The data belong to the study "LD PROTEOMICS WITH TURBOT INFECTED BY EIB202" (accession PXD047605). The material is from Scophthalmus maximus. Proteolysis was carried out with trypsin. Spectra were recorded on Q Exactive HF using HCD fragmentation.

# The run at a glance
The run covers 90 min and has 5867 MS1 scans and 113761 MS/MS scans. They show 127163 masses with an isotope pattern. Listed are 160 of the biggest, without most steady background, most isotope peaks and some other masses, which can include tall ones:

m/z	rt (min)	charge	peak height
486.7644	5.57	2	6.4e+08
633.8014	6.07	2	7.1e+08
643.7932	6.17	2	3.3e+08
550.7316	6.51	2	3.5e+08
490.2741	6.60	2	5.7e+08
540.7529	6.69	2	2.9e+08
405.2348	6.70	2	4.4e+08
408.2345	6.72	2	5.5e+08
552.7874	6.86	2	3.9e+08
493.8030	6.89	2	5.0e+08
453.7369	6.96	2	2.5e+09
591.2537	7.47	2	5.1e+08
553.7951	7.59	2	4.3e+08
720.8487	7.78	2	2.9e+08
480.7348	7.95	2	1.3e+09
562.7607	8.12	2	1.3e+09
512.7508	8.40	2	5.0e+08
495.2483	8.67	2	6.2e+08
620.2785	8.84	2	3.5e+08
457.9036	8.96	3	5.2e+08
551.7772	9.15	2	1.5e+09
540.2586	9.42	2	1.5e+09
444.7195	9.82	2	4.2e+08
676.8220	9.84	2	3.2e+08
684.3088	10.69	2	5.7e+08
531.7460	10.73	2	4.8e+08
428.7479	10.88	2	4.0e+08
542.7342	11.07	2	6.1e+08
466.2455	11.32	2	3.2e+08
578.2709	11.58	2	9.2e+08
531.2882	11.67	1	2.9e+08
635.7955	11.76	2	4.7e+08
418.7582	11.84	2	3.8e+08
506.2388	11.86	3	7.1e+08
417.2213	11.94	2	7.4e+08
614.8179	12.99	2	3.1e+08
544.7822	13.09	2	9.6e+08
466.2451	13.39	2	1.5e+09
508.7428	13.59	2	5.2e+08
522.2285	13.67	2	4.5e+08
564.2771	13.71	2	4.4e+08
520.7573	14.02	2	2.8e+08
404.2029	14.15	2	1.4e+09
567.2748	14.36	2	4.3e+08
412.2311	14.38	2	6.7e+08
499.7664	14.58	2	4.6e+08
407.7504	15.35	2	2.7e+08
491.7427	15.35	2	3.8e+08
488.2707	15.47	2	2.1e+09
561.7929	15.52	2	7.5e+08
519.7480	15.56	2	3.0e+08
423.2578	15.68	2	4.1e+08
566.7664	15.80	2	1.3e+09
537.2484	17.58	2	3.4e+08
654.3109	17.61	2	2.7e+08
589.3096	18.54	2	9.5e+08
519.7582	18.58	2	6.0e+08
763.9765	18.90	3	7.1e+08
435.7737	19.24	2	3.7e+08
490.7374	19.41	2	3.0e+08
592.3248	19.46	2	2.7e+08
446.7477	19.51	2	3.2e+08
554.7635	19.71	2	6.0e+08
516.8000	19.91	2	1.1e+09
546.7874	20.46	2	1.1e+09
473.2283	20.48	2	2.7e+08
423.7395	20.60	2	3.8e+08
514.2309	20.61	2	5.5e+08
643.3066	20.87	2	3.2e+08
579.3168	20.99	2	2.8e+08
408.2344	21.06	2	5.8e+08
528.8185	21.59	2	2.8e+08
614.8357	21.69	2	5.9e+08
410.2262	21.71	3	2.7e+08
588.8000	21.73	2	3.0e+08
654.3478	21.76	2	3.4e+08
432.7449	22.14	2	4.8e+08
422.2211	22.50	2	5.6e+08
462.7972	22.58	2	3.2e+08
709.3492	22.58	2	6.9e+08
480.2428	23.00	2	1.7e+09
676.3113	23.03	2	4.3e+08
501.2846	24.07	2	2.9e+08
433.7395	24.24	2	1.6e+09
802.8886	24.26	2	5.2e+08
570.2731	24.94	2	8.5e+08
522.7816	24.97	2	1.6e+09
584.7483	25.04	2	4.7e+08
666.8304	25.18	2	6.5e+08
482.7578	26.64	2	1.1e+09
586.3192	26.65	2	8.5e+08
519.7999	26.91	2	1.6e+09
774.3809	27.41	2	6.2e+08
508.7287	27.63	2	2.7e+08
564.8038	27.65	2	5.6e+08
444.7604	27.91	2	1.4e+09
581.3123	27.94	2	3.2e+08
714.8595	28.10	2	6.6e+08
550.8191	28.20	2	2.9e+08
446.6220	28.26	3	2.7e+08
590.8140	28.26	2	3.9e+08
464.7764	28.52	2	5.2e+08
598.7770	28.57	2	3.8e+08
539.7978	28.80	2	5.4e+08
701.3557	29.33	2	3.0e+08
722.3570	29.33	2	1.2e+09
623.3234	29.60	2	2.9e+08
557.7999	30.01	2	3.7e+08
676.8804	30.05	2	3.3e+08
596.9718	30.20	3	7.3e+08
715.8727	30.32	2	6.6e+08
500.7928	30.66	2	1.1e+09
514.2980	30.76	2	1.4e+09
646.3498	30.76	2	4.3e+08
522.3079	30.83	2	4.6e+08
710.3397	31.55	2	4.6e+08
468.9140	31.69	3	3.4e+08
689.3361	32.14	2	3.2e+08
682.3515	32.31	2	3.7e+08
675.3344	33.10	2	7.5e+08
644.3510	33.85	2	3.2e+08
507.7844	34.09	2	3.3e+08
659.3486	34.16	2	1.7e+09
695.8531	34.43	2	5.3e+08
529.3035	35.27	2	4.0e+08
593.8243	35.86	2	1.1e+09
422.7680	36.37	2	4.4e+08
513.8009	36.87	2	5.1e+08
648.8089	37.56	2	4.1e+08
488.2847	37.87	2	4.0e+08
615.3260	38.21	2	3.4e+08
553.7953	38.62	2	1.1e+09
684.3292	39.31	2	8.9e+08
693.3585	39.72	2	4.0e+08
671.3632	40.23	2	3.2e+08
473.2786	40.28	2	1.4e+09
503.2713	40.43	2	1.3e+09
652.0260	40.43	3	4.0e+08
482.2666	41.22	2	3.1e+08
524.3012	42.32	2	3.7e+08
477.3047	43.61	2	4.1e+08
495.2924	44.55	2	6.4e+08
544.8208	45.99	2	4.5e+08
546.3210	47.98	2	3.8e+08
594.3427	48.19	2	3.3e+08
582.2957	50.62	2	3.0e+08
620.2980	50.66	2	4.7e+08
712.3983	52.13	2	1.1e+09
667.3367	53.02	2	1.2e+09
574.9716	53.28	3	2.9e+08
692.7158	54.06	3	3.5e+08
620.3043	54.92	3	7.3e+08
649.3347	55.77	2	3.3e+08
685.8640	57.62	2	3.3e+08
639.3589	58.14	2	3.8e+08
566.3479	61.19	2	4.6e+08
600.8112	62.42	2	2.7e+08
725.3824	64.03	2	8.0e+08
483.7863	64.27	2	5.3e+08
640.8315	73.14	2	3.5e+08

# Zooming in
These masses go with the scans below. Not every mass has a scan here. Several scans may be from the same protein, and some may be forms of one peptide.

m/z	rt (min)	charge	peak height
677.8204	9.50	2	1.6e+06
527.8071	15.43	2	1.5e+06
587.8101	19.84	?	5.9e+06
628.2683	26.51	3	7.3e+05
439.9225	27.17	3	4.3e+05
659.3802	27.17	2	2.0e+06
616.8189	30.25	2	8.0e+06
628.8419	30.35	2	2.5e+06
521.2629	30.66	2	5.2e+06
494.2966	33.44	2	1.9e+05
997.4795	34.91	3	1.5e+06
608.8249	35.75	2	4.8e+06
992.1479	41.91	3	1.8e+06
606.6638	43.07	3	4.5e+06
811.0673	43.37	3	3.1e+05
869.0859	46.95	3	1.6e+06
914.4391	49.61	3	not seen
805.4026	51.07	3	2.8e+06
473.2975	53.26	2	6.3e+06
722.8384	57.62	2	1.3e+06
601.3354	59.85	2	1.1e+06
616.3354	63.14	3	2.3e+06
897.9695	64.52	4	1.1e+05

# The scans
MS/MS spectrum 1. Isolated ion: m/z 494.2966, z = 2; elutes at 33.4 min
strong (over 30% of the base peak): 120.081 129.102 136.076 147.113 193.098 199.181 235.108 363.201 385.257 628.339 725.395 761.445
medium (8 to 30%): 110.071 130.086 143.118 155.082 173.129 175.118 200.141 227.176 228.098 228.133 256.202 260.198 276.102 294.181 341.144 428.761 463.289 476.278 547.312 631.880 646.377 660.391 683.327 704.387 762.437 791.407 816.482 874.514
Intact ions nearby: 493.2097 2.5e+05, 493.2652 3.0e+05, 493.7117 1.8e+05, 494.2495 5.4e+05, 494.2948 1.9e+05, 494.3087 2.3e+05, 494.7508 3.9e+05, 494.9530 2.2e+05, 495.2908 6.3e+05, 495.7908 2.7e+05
First choice: no peptide assigned

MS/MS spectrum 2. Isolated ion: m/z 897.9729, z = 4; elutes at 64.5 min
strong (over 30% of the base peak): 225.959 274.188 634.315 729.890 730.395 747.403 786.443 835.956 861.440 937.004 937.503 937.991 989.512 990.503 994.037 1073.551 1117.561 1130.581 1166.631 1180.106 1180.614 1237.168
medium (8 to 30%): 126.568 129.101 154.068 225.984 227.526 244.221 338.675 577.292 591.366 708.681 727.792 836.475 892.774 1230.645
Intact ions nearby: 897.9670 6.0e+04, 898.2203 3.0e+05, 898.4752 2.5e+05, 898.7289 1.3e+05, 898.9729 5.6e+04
First choice: SSPGLRPQHLSGLQLVSDLC(+57.02)GGVLQGANIGSTDVR - 0.90
Peak labels: 274.188: y2 +VR, 577.292: y5 +STD, 634.315: y6 +G, 747.403: y7 +I, 861.440: y8 +N, 989.512: y10 +GA, 1117.561: y11 +Q, 1230.645: y12 +L, 729.890: b14 2+, 786.443: b15 2+ +L, 835.956: b16 2+ +V, 937.004: b18 2+ +SD, 1073.551: b20 2+ +LC(+57.02), 1130.581: b22 2+ +GG, 1180.106: b23 2+ +V, 730.395: b14 2+ isotope, 937.503: b18 2+ isotope, 1180.614: b23 2+ isotope

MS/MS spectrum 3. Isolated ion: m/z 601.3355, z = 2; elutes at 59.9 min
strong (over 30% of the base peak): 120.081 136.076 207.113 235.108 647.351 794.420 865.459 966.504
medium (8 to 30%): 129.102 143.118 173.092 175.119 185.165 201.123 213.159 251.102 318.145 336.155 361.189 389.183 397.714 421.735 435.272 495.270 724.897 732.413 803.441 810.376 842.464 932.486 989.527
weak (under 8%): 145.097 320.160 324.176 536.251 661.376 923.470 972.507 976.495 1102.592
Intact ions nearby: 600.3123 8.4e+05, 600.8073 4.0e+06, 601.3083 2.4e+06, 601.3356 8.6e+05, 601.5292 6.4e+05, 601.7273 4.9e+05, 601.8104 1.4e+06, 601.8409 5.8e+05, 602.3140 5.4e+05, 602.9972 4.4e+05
First choice: VGIEAAEMLLR - 0.90
Peak labels: 175.119: y1 +R, 661.376: y5, 732.413: y6 +A, 803.441: y7 +A, 932.486: y8 +E, 1102.592: y10 +GI, 129.102: a2
Likely interfering peptide: AYTAFPDFLR (2+), giving 235.108: b2, 336.155: b3, 435.272: y3, 647.351: y5, 794.420: y6, 865.459: y7, 966.504: y8

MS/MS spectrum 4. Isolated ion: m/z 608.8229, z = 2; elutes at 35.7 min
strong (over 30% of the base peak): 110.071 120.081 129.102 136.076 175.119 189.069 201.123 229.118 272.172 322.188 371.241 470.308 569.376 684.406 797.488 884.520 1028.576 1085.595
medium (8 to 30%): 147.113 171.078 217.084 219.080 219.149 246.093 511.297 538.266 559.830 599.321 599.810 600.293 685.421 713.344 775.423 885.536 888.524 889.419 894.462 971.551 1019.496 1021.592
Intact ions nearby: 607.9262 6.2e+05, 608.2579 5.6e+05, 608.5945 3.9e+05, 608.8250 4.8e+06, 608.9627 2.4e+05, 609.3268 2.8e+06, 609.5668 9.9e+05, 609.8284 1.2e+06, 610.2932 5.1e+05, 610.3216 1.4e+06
First choice: MGGSSLDVVVPR - 0.99
Peak labels: 175.119: y1 +R, 272.172: y2 +P, 371.241: y3 +V, 470.308: y4 +V, 569.376: y5 +V, 684.406: y6 +D, 797.488: y7 +L, 884.520: y8 +S, 971.551: y9 +S, 1028.576: y10 +G, 1085.595: y11 +G, 189.069: b2 +MG, 246.093: b3 +G, 201.123: int. SL, 229.118: int. LD

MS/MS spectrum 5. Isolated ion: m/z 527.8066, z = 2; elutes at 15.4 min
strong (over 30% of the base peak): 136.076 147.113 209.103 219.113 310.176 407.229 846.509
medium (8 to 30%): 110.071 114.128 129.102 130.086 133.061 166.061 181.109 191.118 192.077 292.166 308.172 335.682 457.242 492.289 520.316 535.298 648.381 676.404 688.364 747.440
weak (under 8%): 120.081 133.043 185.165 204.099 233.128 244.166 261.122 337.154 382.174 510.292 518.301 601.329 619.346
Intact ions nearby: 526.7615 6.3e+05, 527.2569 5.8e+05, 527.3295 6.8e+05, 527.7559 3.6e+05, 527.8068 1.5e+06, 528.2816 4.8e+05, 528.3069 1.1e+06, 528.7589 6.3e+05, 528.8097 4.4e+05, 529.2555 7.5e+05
First choice: AHVAGVLPYK - 0.99
Peak labels: 147.113: y1 +K, 310.176: y2 +Y, 407.229: y3 +P, 520.316: y4 +L, 676.404: y6 +GV, 747.440: y7 +A, 846.509: y8 +V, 492.289: y9 2+ +H, 209.103: b2 +AH, 308.172: b3 +V, 535.298: b6 +AGV, 648.381: b7 +L, 129.102: y1-H2O, 130.086: y1-NH3, 292.166: y2-H2O, 181.109: a2, 233.128: int. PY-CO, 261.122: int. PY, 110.071: imm(H), 136.076: imm(Y)

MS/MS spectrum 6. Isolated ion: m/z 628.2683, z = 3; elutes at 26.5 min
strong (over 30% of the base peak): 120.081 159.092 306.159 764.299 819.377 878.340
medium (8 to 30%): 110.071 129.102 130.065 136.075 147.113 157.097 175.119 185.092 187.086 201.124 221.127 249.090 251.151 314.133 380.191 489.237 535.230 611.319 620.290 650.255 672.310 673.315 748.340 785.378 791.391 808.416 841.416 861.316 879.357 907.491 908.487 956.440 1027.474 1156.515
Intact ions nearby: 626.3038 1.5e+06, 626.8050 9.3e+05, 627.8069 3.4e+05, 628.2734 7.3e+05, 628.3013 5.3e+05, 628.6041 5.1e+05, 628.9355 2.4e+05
First choice: FTFHSQAWNNDNDMR - 0.99
Peak labels: 175.119: y1 +R, 306.159: y2 +M, 535.230: y4 +ND, 650.255: y5 +D, 764.299: y6 +N, 878.340: y7 +N, 748.340: b6, 819.377: b7 +A, 861.316: y7-NH3, 221.127: a2, 110.071: imm(H), 120.081: imm(F), 159.092: imm(W)
Likely interfering peptide: SPEAGATIEADTEDLAHR (3+), giving 185.092: b2, 314.133: b3, 841.416: y7, 956.440: y8, 1027.474: y9, 1156.515: y10

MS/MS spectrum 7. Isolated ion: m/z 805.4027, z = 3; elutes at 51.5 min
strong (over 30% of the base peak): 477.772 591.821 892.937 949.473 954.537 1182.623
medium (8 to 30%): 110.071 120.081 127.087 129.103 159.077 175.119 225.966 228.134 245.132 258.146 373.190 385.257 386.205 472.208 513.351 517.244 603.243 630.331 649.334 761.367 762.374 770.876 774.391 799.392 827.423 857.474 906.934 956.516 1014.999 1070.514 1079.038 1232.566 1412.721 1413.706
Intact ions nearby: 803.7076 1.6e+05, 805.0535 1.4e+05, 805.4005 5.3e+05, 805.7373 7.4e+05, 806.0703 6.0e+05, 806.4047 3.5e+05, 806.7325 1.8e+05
First choice: TGVQMIMIQDDPMPTGADKPLR - 0.99
Peak labels: 175.119: y1 +R, 385.257: y3 +PL, 513.351: y4 +K, 857.474: y8, 954.537: y9 +P, 477.772: y9 2+, 1182.623: y11 +PM, 591.821: y11 2+, 649.334: y12 2+ +D, 770.876: y14 2+ +QD, 827.423: y15 2+ +I, 892.937: y16 2+ +M, 949.473: y17 2+ +I, 1014.999: y18 2+ +M, 1079.038: y19 2+ +Q, 159.077: b2 +TG, 258.146: b3 +V, 386.205: b4 +Q, 517.244: b5 +M, 630.331: b6 +I, 761.367: b7 +M, 1232.566: b11, 762.374: y14-NH3 2+, 1070.514: y19-NH3 2+, 799.392: precursor-H2O 3+, 228.134: int. VQ, 245.132: int. MI, 373.190: int. QMI

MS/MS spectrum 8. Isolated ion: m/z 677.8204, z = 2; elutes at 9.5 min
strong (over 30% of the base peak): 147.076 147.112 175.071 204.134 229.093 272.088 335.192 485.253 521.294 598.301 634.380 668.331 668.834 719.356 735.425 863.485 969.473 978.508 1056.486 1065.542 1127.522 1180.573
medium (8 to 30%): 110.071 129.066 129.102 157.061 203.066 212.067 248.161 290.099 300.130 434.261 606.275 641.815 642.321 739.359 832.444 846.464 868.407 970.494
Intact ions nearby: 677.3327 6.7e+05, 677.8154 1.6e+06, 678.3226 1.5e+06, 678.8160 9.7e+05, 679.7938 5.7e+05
First choice: SSDSDQTLSVSTK - 0.99
Peak labels: 147.112: y1 +K, 248.161: y2 +T, 335.192: y3 +S, 434.261: y4 +V, 521.294: y5 +S, 634.380: y6 +L, 735.425: y7 +T, 863.485: y8 +Q, 978.508: y9 +D, 1065.542: y10 +S, 1180.573: y11 +D, 175.071: b2 +SS, 290.099: b3 +D, 129.102: y1-H2O, 846.464: y8-NH3, 157.061: b2-H2O, 272.088: b3-H2O, 147.076: a2, 203.066: int. SD
Likely interfering peptide: NNASTEYDLSNK (2+), giving 229.093: b2, 300.130: b3, 739.359: y6, 868.407: y7, 1056.486: y9, 1127.522: y10

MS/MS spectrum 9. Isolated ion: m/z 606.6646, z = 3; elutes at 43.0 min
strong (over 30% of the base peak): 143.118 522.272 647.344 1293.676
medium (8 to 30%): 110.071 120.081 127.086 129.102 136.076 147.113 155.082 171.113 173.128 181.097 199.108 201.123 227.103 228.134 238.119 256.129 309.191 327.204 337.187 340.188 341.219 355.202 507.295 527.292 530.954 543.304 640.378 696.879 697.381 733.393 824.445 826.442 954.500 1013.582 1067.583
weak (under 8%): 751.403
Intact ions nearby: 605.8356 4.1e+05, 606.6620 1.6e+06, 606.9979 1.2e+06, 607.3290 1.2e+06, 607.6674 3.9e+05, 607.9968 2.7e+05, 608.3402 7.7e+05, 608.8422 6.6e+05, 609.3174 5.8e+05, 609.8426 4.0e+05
First choice: GLGPTVPELGAGELTAHAK - 0.99
Peak labels: 147.113: y1 +K, 527.292: y5, 640.378: y6 +L, 826.442: y8 +GE, 954.500: y10 +GA, 1067.583: y11 +L, 1293.676: y13 +PE, 647.344: y13 2+, 696.879: y14 2+ +V, 530.954: y16 3+ +PT, 824.445: y17 2+ +G, 171.113: b2 +GL, 228.134: b3 +G, 751.403: b8, 129.102: y1-H2O, 201.123: y2-NH3, 507.295: b6-H2O, 733.393: b8-H2O, 143.118: a2, 127.086: int. GP-CO, 155.082: int. GP, 181.097: int. PT-H2O, 199.108: int. PT, 227.103: int. PE, 238.119: int. GPT-H2O, 256.129: int. GPT, 340.188: int. PEL, 110.071: imm(H), 697.381: y14 2+ isotope

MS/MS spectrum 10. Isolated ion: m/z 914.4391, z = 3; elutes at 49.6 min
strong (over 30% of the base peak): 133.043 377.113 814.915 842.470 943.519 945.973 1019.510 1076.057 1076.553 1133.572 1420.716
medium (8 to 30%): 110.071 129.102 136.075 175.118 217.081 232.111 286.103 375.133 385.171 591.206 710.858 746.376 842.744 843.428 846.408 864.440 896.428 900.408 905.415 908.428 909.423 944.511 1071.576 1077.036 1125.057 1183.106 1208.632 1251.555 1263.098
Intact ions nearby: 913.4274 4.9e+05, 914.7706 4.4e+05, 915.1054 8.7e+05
First choice: TDC(+57.02)VDLFYVHAPDHQTPIQDTLR - 0.75
Peak labels: 175.118: y1 +R, 842.470: y7, 943.519: y8 +T, 1071.576: y9 +Q, 1208.632: y10 +H, 1420.716: y12 +PD, 710.858: y12 2+, 746.376: y13 2+ +A, 814.915: y14 2+ +H, 864.440: y15 2+ +V, 945.973: y16 2+ +Y, 1019.510: y17 2+ +F, 1076.057: y18 2+ +L, 1133.572: y19 2+ +D, 1183.106: y20 2+ +V, 1263.098: y21 2+ +C(+57.02), 217.081: b2 +TD, 377.113: b3 +C(+57.02), 591.206: b5 +VD, 1125.057: y19-NH3 2+, 908.428: precursor-H2O 3+, 375.133: int. DC(+57.02)V, 110.071: imm(H), 133.043: imm(C(cam)), 136.075: imm(Y), 1076.553: y18 2+ isotope

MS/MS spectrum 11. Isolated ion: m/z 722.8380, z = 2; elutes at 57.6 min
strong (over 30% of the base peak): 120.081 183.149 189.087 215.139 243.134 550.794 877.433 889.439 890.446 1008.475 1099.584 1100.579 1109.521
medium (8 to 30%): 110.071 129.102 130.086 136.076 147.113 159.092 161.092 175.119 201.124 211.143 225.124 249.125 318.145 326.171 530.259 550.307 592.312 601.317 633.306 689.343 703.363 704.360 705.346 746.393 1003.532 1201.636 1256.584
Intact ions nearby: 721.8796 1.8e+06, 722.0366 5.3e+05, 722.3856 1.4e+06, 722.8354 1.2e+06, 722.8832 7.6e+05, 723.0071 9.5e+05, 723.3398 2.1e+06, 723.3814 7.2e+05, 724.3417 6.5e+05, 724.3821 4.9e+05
First choice: TSFTMMIEEVEK - 0.99
Peak labels: 147.113: y1 +K, 633.306: y5, 746.393: y6 +I, 877.433: y7 +M, 1008.475: y8 +M, 1109.521: y9 +T, 1256.584: y10 +F, 189.087: b2 +TS, 129.102: y1-H2O, 130.086: y1-NH3, 318.145: b3-H2O, 161.092: a2, 120.081: imm(F)

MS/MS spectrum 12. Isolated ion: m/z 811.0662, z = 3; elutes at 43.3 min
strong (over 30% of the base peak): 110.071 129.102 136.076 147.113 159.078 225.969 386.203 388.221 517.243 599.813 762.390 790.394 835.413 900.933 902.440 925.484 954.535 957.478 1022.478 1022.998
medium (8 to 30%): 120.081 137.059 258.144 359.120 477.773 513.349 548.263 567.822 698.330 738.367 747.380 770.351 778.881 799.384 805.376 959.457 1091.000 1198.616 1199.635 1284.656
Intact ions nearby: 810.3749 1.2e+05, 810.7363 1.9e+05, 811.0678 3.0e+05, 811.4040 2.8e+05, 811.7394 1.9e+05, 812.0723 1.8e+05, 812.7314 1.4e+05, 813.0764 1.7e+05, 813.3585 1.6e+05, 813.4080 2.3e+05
First choice: TGVQMIMIQDDPM(+15.99)PTGADKPLR selected as M+1 - 0.85
Peak labels: 513.349: y4, 954.535: y9, 477.773: y9 2+, 1198.616: y11 +PM(+15.99), 599.813: y11 2+, 778.881: y14 2+ +QDD, 835.413: y15 2+ +I, 900.933: y16 2+ +M, 957.478: y17 2+ +I, 1022.998: y18 2+ +M, 159.078: b2 +TG, 258.144: b3 +V, 386.203: b4 +Q, 517.243: b5 +M, 770.351: y14-NH3 2+, 359.120: int. QDD

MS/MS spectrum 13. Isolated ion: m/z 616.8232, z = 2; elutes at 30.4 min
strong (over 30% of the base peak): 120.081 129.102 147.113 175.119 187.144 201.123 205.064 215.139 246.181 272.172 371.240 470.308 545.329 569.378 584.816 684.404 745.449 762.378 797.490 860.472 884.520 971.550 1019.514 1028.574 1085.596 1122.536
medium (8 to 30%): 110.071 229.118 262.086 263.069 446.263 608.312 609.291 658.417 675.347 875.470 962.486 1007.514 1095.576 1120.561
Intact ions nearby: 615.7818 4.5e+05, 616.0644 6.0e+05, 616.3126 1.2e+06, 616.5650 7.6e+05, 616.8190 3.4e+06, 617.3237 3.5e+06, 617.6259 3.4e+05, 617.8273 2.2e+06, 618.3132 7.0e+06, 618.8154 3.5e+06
Against scan 4, the neutral mass is about 16.00 Da heavier. Shared peaks include scan 4's y4, y5, y6, y7, y8, y9, y10 and y11. Shifted by that mass: that scan's b2 to 205.064, b3 to 262.086.
First choice: M(+15.99)GGSSLDVVVPR - 0.90
Peak labels: 175.119: y1 +R, 272.172: y2 +P, 371.240: y3 +V, 470.308: y4 +V, 569.378: y5 +V, 684.404: y6 +D, 797.490: y7 +L, 884.520: y8 +S, 971.550: y9 +S, 1028.574: y10 +G, 1085.596: y11 +G, 205.064: b2 +M(+15.99)G, 262.086: b3 +G, 584.816: precursor-CH4SO 2+, 201.123: int. SL, 229.118: int. LD

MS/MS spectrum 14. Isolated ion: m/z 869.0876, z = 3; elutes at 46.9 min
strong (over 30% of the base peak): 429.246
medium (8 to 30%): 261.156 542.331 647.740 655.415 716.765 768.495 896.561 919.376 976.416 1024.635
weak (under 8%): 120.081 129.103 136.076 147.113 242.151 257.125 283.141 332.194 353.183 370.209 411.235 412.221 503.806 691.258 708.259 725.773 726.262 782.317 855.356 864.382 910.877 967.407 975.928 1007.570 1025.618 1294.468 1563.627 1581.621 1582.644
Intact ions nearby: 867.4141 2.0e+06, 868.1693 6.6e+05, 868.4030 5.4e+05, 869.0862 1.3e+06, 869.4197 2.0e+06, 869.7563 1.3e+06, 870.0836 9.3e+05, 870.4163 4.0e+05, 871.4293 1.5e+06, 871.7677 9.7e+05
First choice: YGPGFHSDM(+15.99)DGNSSIQQILIPANK - 0.90
Peak labels: 147.113: y1 +K, 261.156: y2 +N, 332.194: y3 +A, 429.246: y4 +P, 542.331: y5 +I, 655.415: y6 +L, 768.495: y7 +I, 896.561: y8 +Q, 1294.468: b12, 647.740: b12 2+, 691.258: b13 2+ +S, 1581.621: b15 +SI, 855.356: b16 2+ +Q, 919.376: b17 2+ +Q, 975.928: b18 2+ +I, 129.103: y1-H2O, 411.235: y4-H2O, 412.221: y4-NH3, 1007.570: y9-NH3, 725.773: b14-H2O 2+, 726.262: b14-NH3 2+, 1563.627: b15-H2O, 782.317: b15-H2O 2+, 910.877: b17-NH3 2+, 967.407: b18-NH3 2+, 242.151: int. IQ, 257.125: int. QQ, 283.141: int. PAN, 370.209: int. IQQ, 120.081: imm(F), 136.076: imm(Y)

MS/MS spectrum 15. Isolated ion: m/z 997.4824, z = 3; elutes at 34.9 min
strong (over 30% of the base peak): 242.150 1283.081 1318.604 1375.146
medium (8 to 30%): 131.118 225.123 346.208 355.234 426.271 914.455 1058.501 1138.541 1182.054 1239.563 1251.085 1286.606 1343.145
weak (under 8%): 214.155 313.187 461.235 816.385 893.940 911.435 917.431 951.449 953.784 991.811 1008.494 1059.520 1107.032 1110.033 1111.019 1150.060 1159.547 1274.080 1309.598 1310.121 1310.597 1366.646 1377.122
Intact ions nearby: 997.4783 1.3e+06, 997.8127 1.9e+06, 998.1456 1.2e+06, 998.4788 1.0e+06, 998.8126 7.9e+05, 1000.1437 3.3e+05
First choice: IQIASDSGGM(+15.99)LDRPC(+57.02)TLTGSPENIDQAK - 0.99
Peak labels: 346.208: y3 +QAK, 461.235: y4 +D, 914.455: y8, 1058.501: y10 +GS, 1159.547: y11 +T, 893.940: y16 2+, 951.449: y17 2+ +D, 1110.033: y20 2+ +GM(+15.99)L, 1138.541: y21 2+ +G, 1182.054: y22 2+ +S, 1239.563: y23 2+ +D, 1283.081: y24 2+ +S, 1318.604: y25 2+ +A, 1375.146: y26 2+ +I, 242.150: b2 +IQ, 355.234: b3 +I, 426.271: b4 +A, 1150.060: y22-CH4SO 2+, 1251.085: y24-CH4SO 2+, 1274.080: y24-H2O 2+, 1286.606: y25-CH4SO 2+, 1309.598: y25-H2O 2+, 1343.145: y26-CH4SO 2+, 1366.646: y26-NH3 2+, 225.123: b2-NH3, 214.155: a2, 991.811: precursor-NH3 3+, 313.187: int. QIA

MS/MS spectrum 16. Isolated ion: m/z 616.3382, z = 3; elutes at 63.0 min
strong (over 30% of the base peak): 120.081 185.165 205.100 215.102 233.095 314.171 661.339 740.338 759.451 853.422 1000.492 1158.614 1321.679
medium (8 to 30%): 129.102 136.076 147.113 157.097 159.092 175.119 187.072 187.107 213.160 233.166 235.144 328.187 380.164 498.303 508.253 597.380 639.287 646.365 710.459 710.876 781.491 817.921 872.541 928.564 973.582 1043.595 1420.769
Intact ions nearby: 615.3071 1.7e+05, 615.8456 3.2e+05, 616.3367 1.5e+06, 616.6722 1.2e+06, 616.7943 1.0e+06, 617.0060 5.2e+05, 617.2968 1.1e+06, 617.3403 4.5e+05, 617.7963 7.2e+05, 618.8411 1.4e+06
First choice: IVDVVYDDFALVHTIK - 0.99
Peak labels: 147.113: y1 +K, 498.303: y4 +HTI, 597.380: y5 +V, 710.459: y6 +L, 781.491: y7 +A, 928.564: y8 +F, 1043.595: y9 +D, 1158.614: y10 +D, 1321.679: y11 +Y, 661.339: y11 2+, 1420.769: y12 +V, 710.876: y12 2+, 817.921: y14 2+ +DV, 213.160: b2 +IV, 328.187: b3 +D, 129.102: y1-H2O, 185.165: a2, 187.107: int. VD-CO, 215.102: int. VD, 314.171: int. VDV, 120.081: imm(F), 136.076: imm(Y)
Likely interfering peptide: GEATLLTIWAR (2+), giving 175.119: y1, 187.072: b2, 646.365: y5, 759.451: y6, 872.541: y7, 973.582: y8

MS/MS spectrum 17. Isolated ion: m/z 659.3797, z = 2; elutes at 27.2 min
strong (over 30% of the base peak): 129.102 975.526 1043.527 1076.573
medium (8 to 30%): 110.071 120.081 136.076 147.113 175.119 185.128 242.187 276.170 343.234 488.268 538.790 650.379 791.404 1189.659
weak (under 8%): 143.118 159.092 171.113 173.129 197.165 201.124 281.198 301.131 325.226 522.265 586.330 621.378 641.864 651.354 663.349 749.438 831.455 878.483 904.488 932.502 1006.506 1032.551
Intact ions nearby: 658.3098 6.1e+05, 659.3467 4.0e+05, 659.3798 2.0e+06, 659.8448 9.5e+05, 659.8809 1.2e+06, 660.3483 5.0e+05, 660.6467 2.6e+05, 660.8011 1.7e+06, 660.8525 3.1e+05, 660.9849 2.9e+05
First choice: KLTPEQFVVTR - 0.99
Peak labels: 175.119: y1 +R, 276.170: y2 +T, 621.378: y5 +FVV, 749.438: y6 +Q, 878.483: y7 +E, 975.526: y8 +P, 488.268: y8 2+, 1076.573: y9 +T, 538.790: y9 2+, 1189.659: y10 +L, 242.187: b2 +KL, 343.234: b3 +T, 586.330: y10-H2O 2+, 325.226: b3-H2O, 650.379: precursor-H2O 2+, 173.129: int. VT-CO, 201.124: int. VT, 120.081: imm(F)

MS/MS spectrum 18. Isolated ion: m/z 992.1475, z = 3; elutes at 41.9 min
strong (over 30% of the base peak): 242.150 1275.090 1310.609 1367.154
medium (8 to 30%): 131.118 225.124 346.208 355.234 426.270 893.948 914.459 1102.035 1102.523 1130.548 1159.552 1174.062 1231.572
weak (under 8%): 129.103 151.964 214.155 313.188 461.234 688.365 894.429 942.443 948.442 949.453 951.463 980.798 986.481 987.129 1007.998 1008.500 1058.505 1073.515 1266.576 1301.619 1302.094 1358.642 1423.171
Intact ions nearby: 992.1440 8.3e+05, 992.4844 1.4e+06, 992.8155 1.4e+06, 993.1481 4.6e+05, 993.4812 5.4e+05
Compared with scan 15, the neutral mass is about 16.00 Da lighter. Recurring here: that scan's b4, y3, y4, y8, y10, y11, y16 2+ and y17 2+. Shifted by that mass, divided by the ion's charge: that scan's y20 2+ to 1102.035, y21 2+ to 1130.548, y22 2+ to 1174.062, y23 2+ to 1231.572, y24 2+ to 1275.090.
First choice: IQIASDSGGMLDRPC(+57.02)TLTGSPENIDQAK - 0.99
Peak labels: 346.208: y3 +QAK, 461.234: y4 +D, 688.365: y6 +NI, 914.459: y8 +PE, 1058.505: y10 +GS, 1159.552: y11 +T, 893.948: y16 2+, 951.463: y17 2+ +D, 1007.998: y18 2+ +L, 1102.035: y20 2+ +GM, 1130.548: y21 2+ +G, 1174.062: y22 2+ +S, 1231.572: y23 2+ +D, 1275.090: y24 2+ +S, 1310.609: y25 2+ +A, 1367.154: y26 2+ +I, 242.150: b2 +IQ, 355.234: b3 +I, 426.270: b4 +A, 1073.515: b11, 129.103: y1-H2O, 1266.576: y24-NH3 2+, 1301.619: y25-H2O 2+, 1302.094: y25-NH3 2+, 1358.642: y26-NH3 2+, 225.124: b2-NH3, 942.443: b10-H2O, 214.155: a2, 986.481: precursor-NH3 3+, 313.188: int. QIA, 1008.500: y18 2+ isotope

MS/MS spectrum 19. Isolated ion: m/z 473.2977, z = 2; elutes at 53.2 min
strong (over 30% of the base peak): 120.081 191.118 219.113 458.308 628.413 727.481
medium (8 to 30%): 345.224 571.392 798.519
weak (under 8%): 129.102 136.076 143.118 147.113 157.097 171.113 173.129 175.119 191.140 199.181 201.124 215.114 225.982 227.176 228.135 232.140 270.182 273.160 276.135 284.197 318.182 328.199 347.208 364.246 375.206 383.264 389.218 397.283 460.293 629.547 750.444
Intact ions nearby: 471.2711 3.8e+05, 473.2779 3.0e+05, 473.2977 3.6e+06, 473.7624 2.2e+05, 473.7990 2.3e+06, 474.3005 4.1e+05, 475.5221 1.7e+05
First choice: FAVGIIIGR - 0.99
Peak labels: 175.119: y1 +R, 232.140: y2 +G, 345.224: y3 +I, 458.308: y4 +I, 571.392: y5 +I, 628.413: y6 +G, 727.481: y7 +V, 364.246: y7 2+, 798.519: y8 +A, 219.113: b2 +FA, 318.182: b3 +V, 375.206: b4 +G, 215.114: y2-NH3, 328.199: y3-NH3, 191.118: a2, 347.208: a4, 129.102: int. VG-CO, 143.118: int. AV-CO, 157.097: int. VG, 171.113: int. AV, 199.181: int. II-CO, 227.176: int. II, 228.135: int. AVG, 270.182: int. VGI, 284.197: int. GII, 383.264: int. VGII, 397.283: int. GIII, 120.081: imm(F)

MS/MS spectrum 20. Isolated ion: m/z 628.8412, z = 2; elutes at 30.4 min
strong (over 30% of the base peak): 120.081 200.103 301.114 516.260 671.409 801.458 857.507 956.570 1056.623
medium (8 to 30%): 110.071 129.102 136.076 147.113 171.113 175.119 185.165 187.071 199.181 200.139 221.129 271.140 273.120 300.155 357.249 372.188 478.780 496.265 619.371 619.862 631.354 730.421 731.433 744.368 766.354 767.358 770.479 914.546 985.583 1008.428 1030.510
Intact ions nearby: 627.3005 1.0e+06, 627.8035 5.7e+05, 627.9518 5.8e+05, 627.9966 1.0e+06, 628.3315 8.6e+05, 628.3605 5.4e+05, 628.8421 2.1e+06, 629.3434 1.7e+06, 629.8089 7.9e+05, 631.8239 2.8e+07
First choice: GGGEVSVTVNPLK - 0.90
Peak labels: 147.113: y1 +K, 357.249: y3 +PL, 671.409: y6 +TVN, 770.479: y7 +V, 857.507: y8 +S, 956.570: y9 +V, 301.114: b4, 129.102: y1-H2O, 273.120: a4

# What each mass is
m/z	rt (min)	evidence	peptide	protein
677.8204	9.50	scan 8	SSDSDQTLSVSTK	L-methionine (R)-S-oxide reductase (A0A6A4SC34)
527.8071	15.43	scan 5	AHVAGVLPYK	RNA 3'-terminal phosphate cyclase (A0A2U9C2Y9)
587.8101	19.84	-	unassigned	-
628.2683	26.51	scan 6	FTFHSQAWNNDNDMR	L-methionine (R)-S-oxide reductase (A0A6A4SC34)
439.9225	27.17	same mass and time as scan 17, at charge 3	KLTPEQFVVTR	L-methionine (R)-S-oxide reductase (A0A6A4SC34)
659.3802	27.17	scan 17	KLTPEQFVVTR	L-methionine (R)-S-oxide reductase (A0A6A4SC34)
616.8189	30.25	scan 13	M(+15.99)GGSSLDVVVPR	K Homology domain-containing protein (A0A6A4SMI6)
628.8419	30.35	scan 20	GGGEVSVTVNPLK	RNA 3'-terminal phosphate cyclase (A0A2U9C2Y9)
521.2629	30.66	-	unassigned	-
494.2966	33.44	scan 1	unassigned	-
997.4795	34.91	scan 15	IQIASDSGGM(+15.99)LDRPC(+57.02)TLTGSPENIDQAK	K Homology domain-containing protein (A0A6A4SMI6)
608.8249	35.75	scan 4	MGGSSLDVVVPR	K Homology domain-containing protein (A0A6A4SMI6)
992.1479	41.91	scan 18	IQIASDSGGMLDRPC(+57.02)TLTGSPENIDQAK	K Homology domain-containing protein (A0A6A4SMI6)
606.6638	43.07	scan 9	GLGPTVPELGAGELTAHAK	isoc2
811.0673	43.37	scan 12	TGVQMIMIQDDPM(+15.99)PTGADKPLR selected as M+1	K Homology domain-containing protein (A0A6A4SMI6)
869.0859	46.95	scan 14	YGPGFHSDM(+15.99)DGNSSIQQILIPANK	K Homology domain-containing protein (A0A6A4SMI6)
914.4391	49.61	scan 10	TDC(+57.02)VDLFYVHAPDHQTPIQDTLR (uncertain)	-
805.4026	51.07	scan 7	TGVQMIMIQDDPMPTGADKPLR	K Homology domain-containing protein (A0A6A4SMI6)
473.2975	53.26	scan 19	FAVGIIIGR	K Homology domain-containing protein (A0A6A4SMI6)
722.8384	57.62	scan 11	TSFTMMIEEVEK	isoc2
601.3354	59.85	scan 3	VGIEAAEMLLR	RNA 3'-terminal phosphate cyclase (A0A2U9C2Y9)
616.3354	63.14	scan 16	IVDVVYDDFALVHTIK	L-methionine (R)-S-oxide reductase (A0A6A4SC34)
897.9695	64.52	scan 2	SSPGLRPQHLSGLQLVSDLC(+57.02)GGVLQGANIGSTDVR	RNA 3'-terminal phosphate cyclase (A0A2U9C2Y9)

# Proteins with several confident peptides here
- Scans 2, 3, 5 and 20: 4 peptides of RNA 3'-terminal phosphate cyclase (SMAX5B_001049, A0A2U9C2Y9). These scans cover residues 50-84, 170-182, 202-211 and 274-284 of its 366 residues.
- Scans 4, 7, 12, 13, 14, 15, 18 and 19: 5 peptides of K Homology domain-containing protein (F2P81_016067, A0A6A4SMI6). These scans cover residues 89-116, 128-151, 170-191 and 229-249 of its 606 residues.
- Scans 6, 8, 16 and 17: 4 peptides of L-methionine (R)-S-oxide reductase (F2P81_019289, A0A6A4SC34). These scans cover residues 50-60, 142-154 and 352-382 of its 435 residues.
- Scans 9 and 11: 2 peptides of Isochorismatase domain containing 2 (isoc2, A0A8D3AM10). These scans cover residues 60-90 of its 197 residues.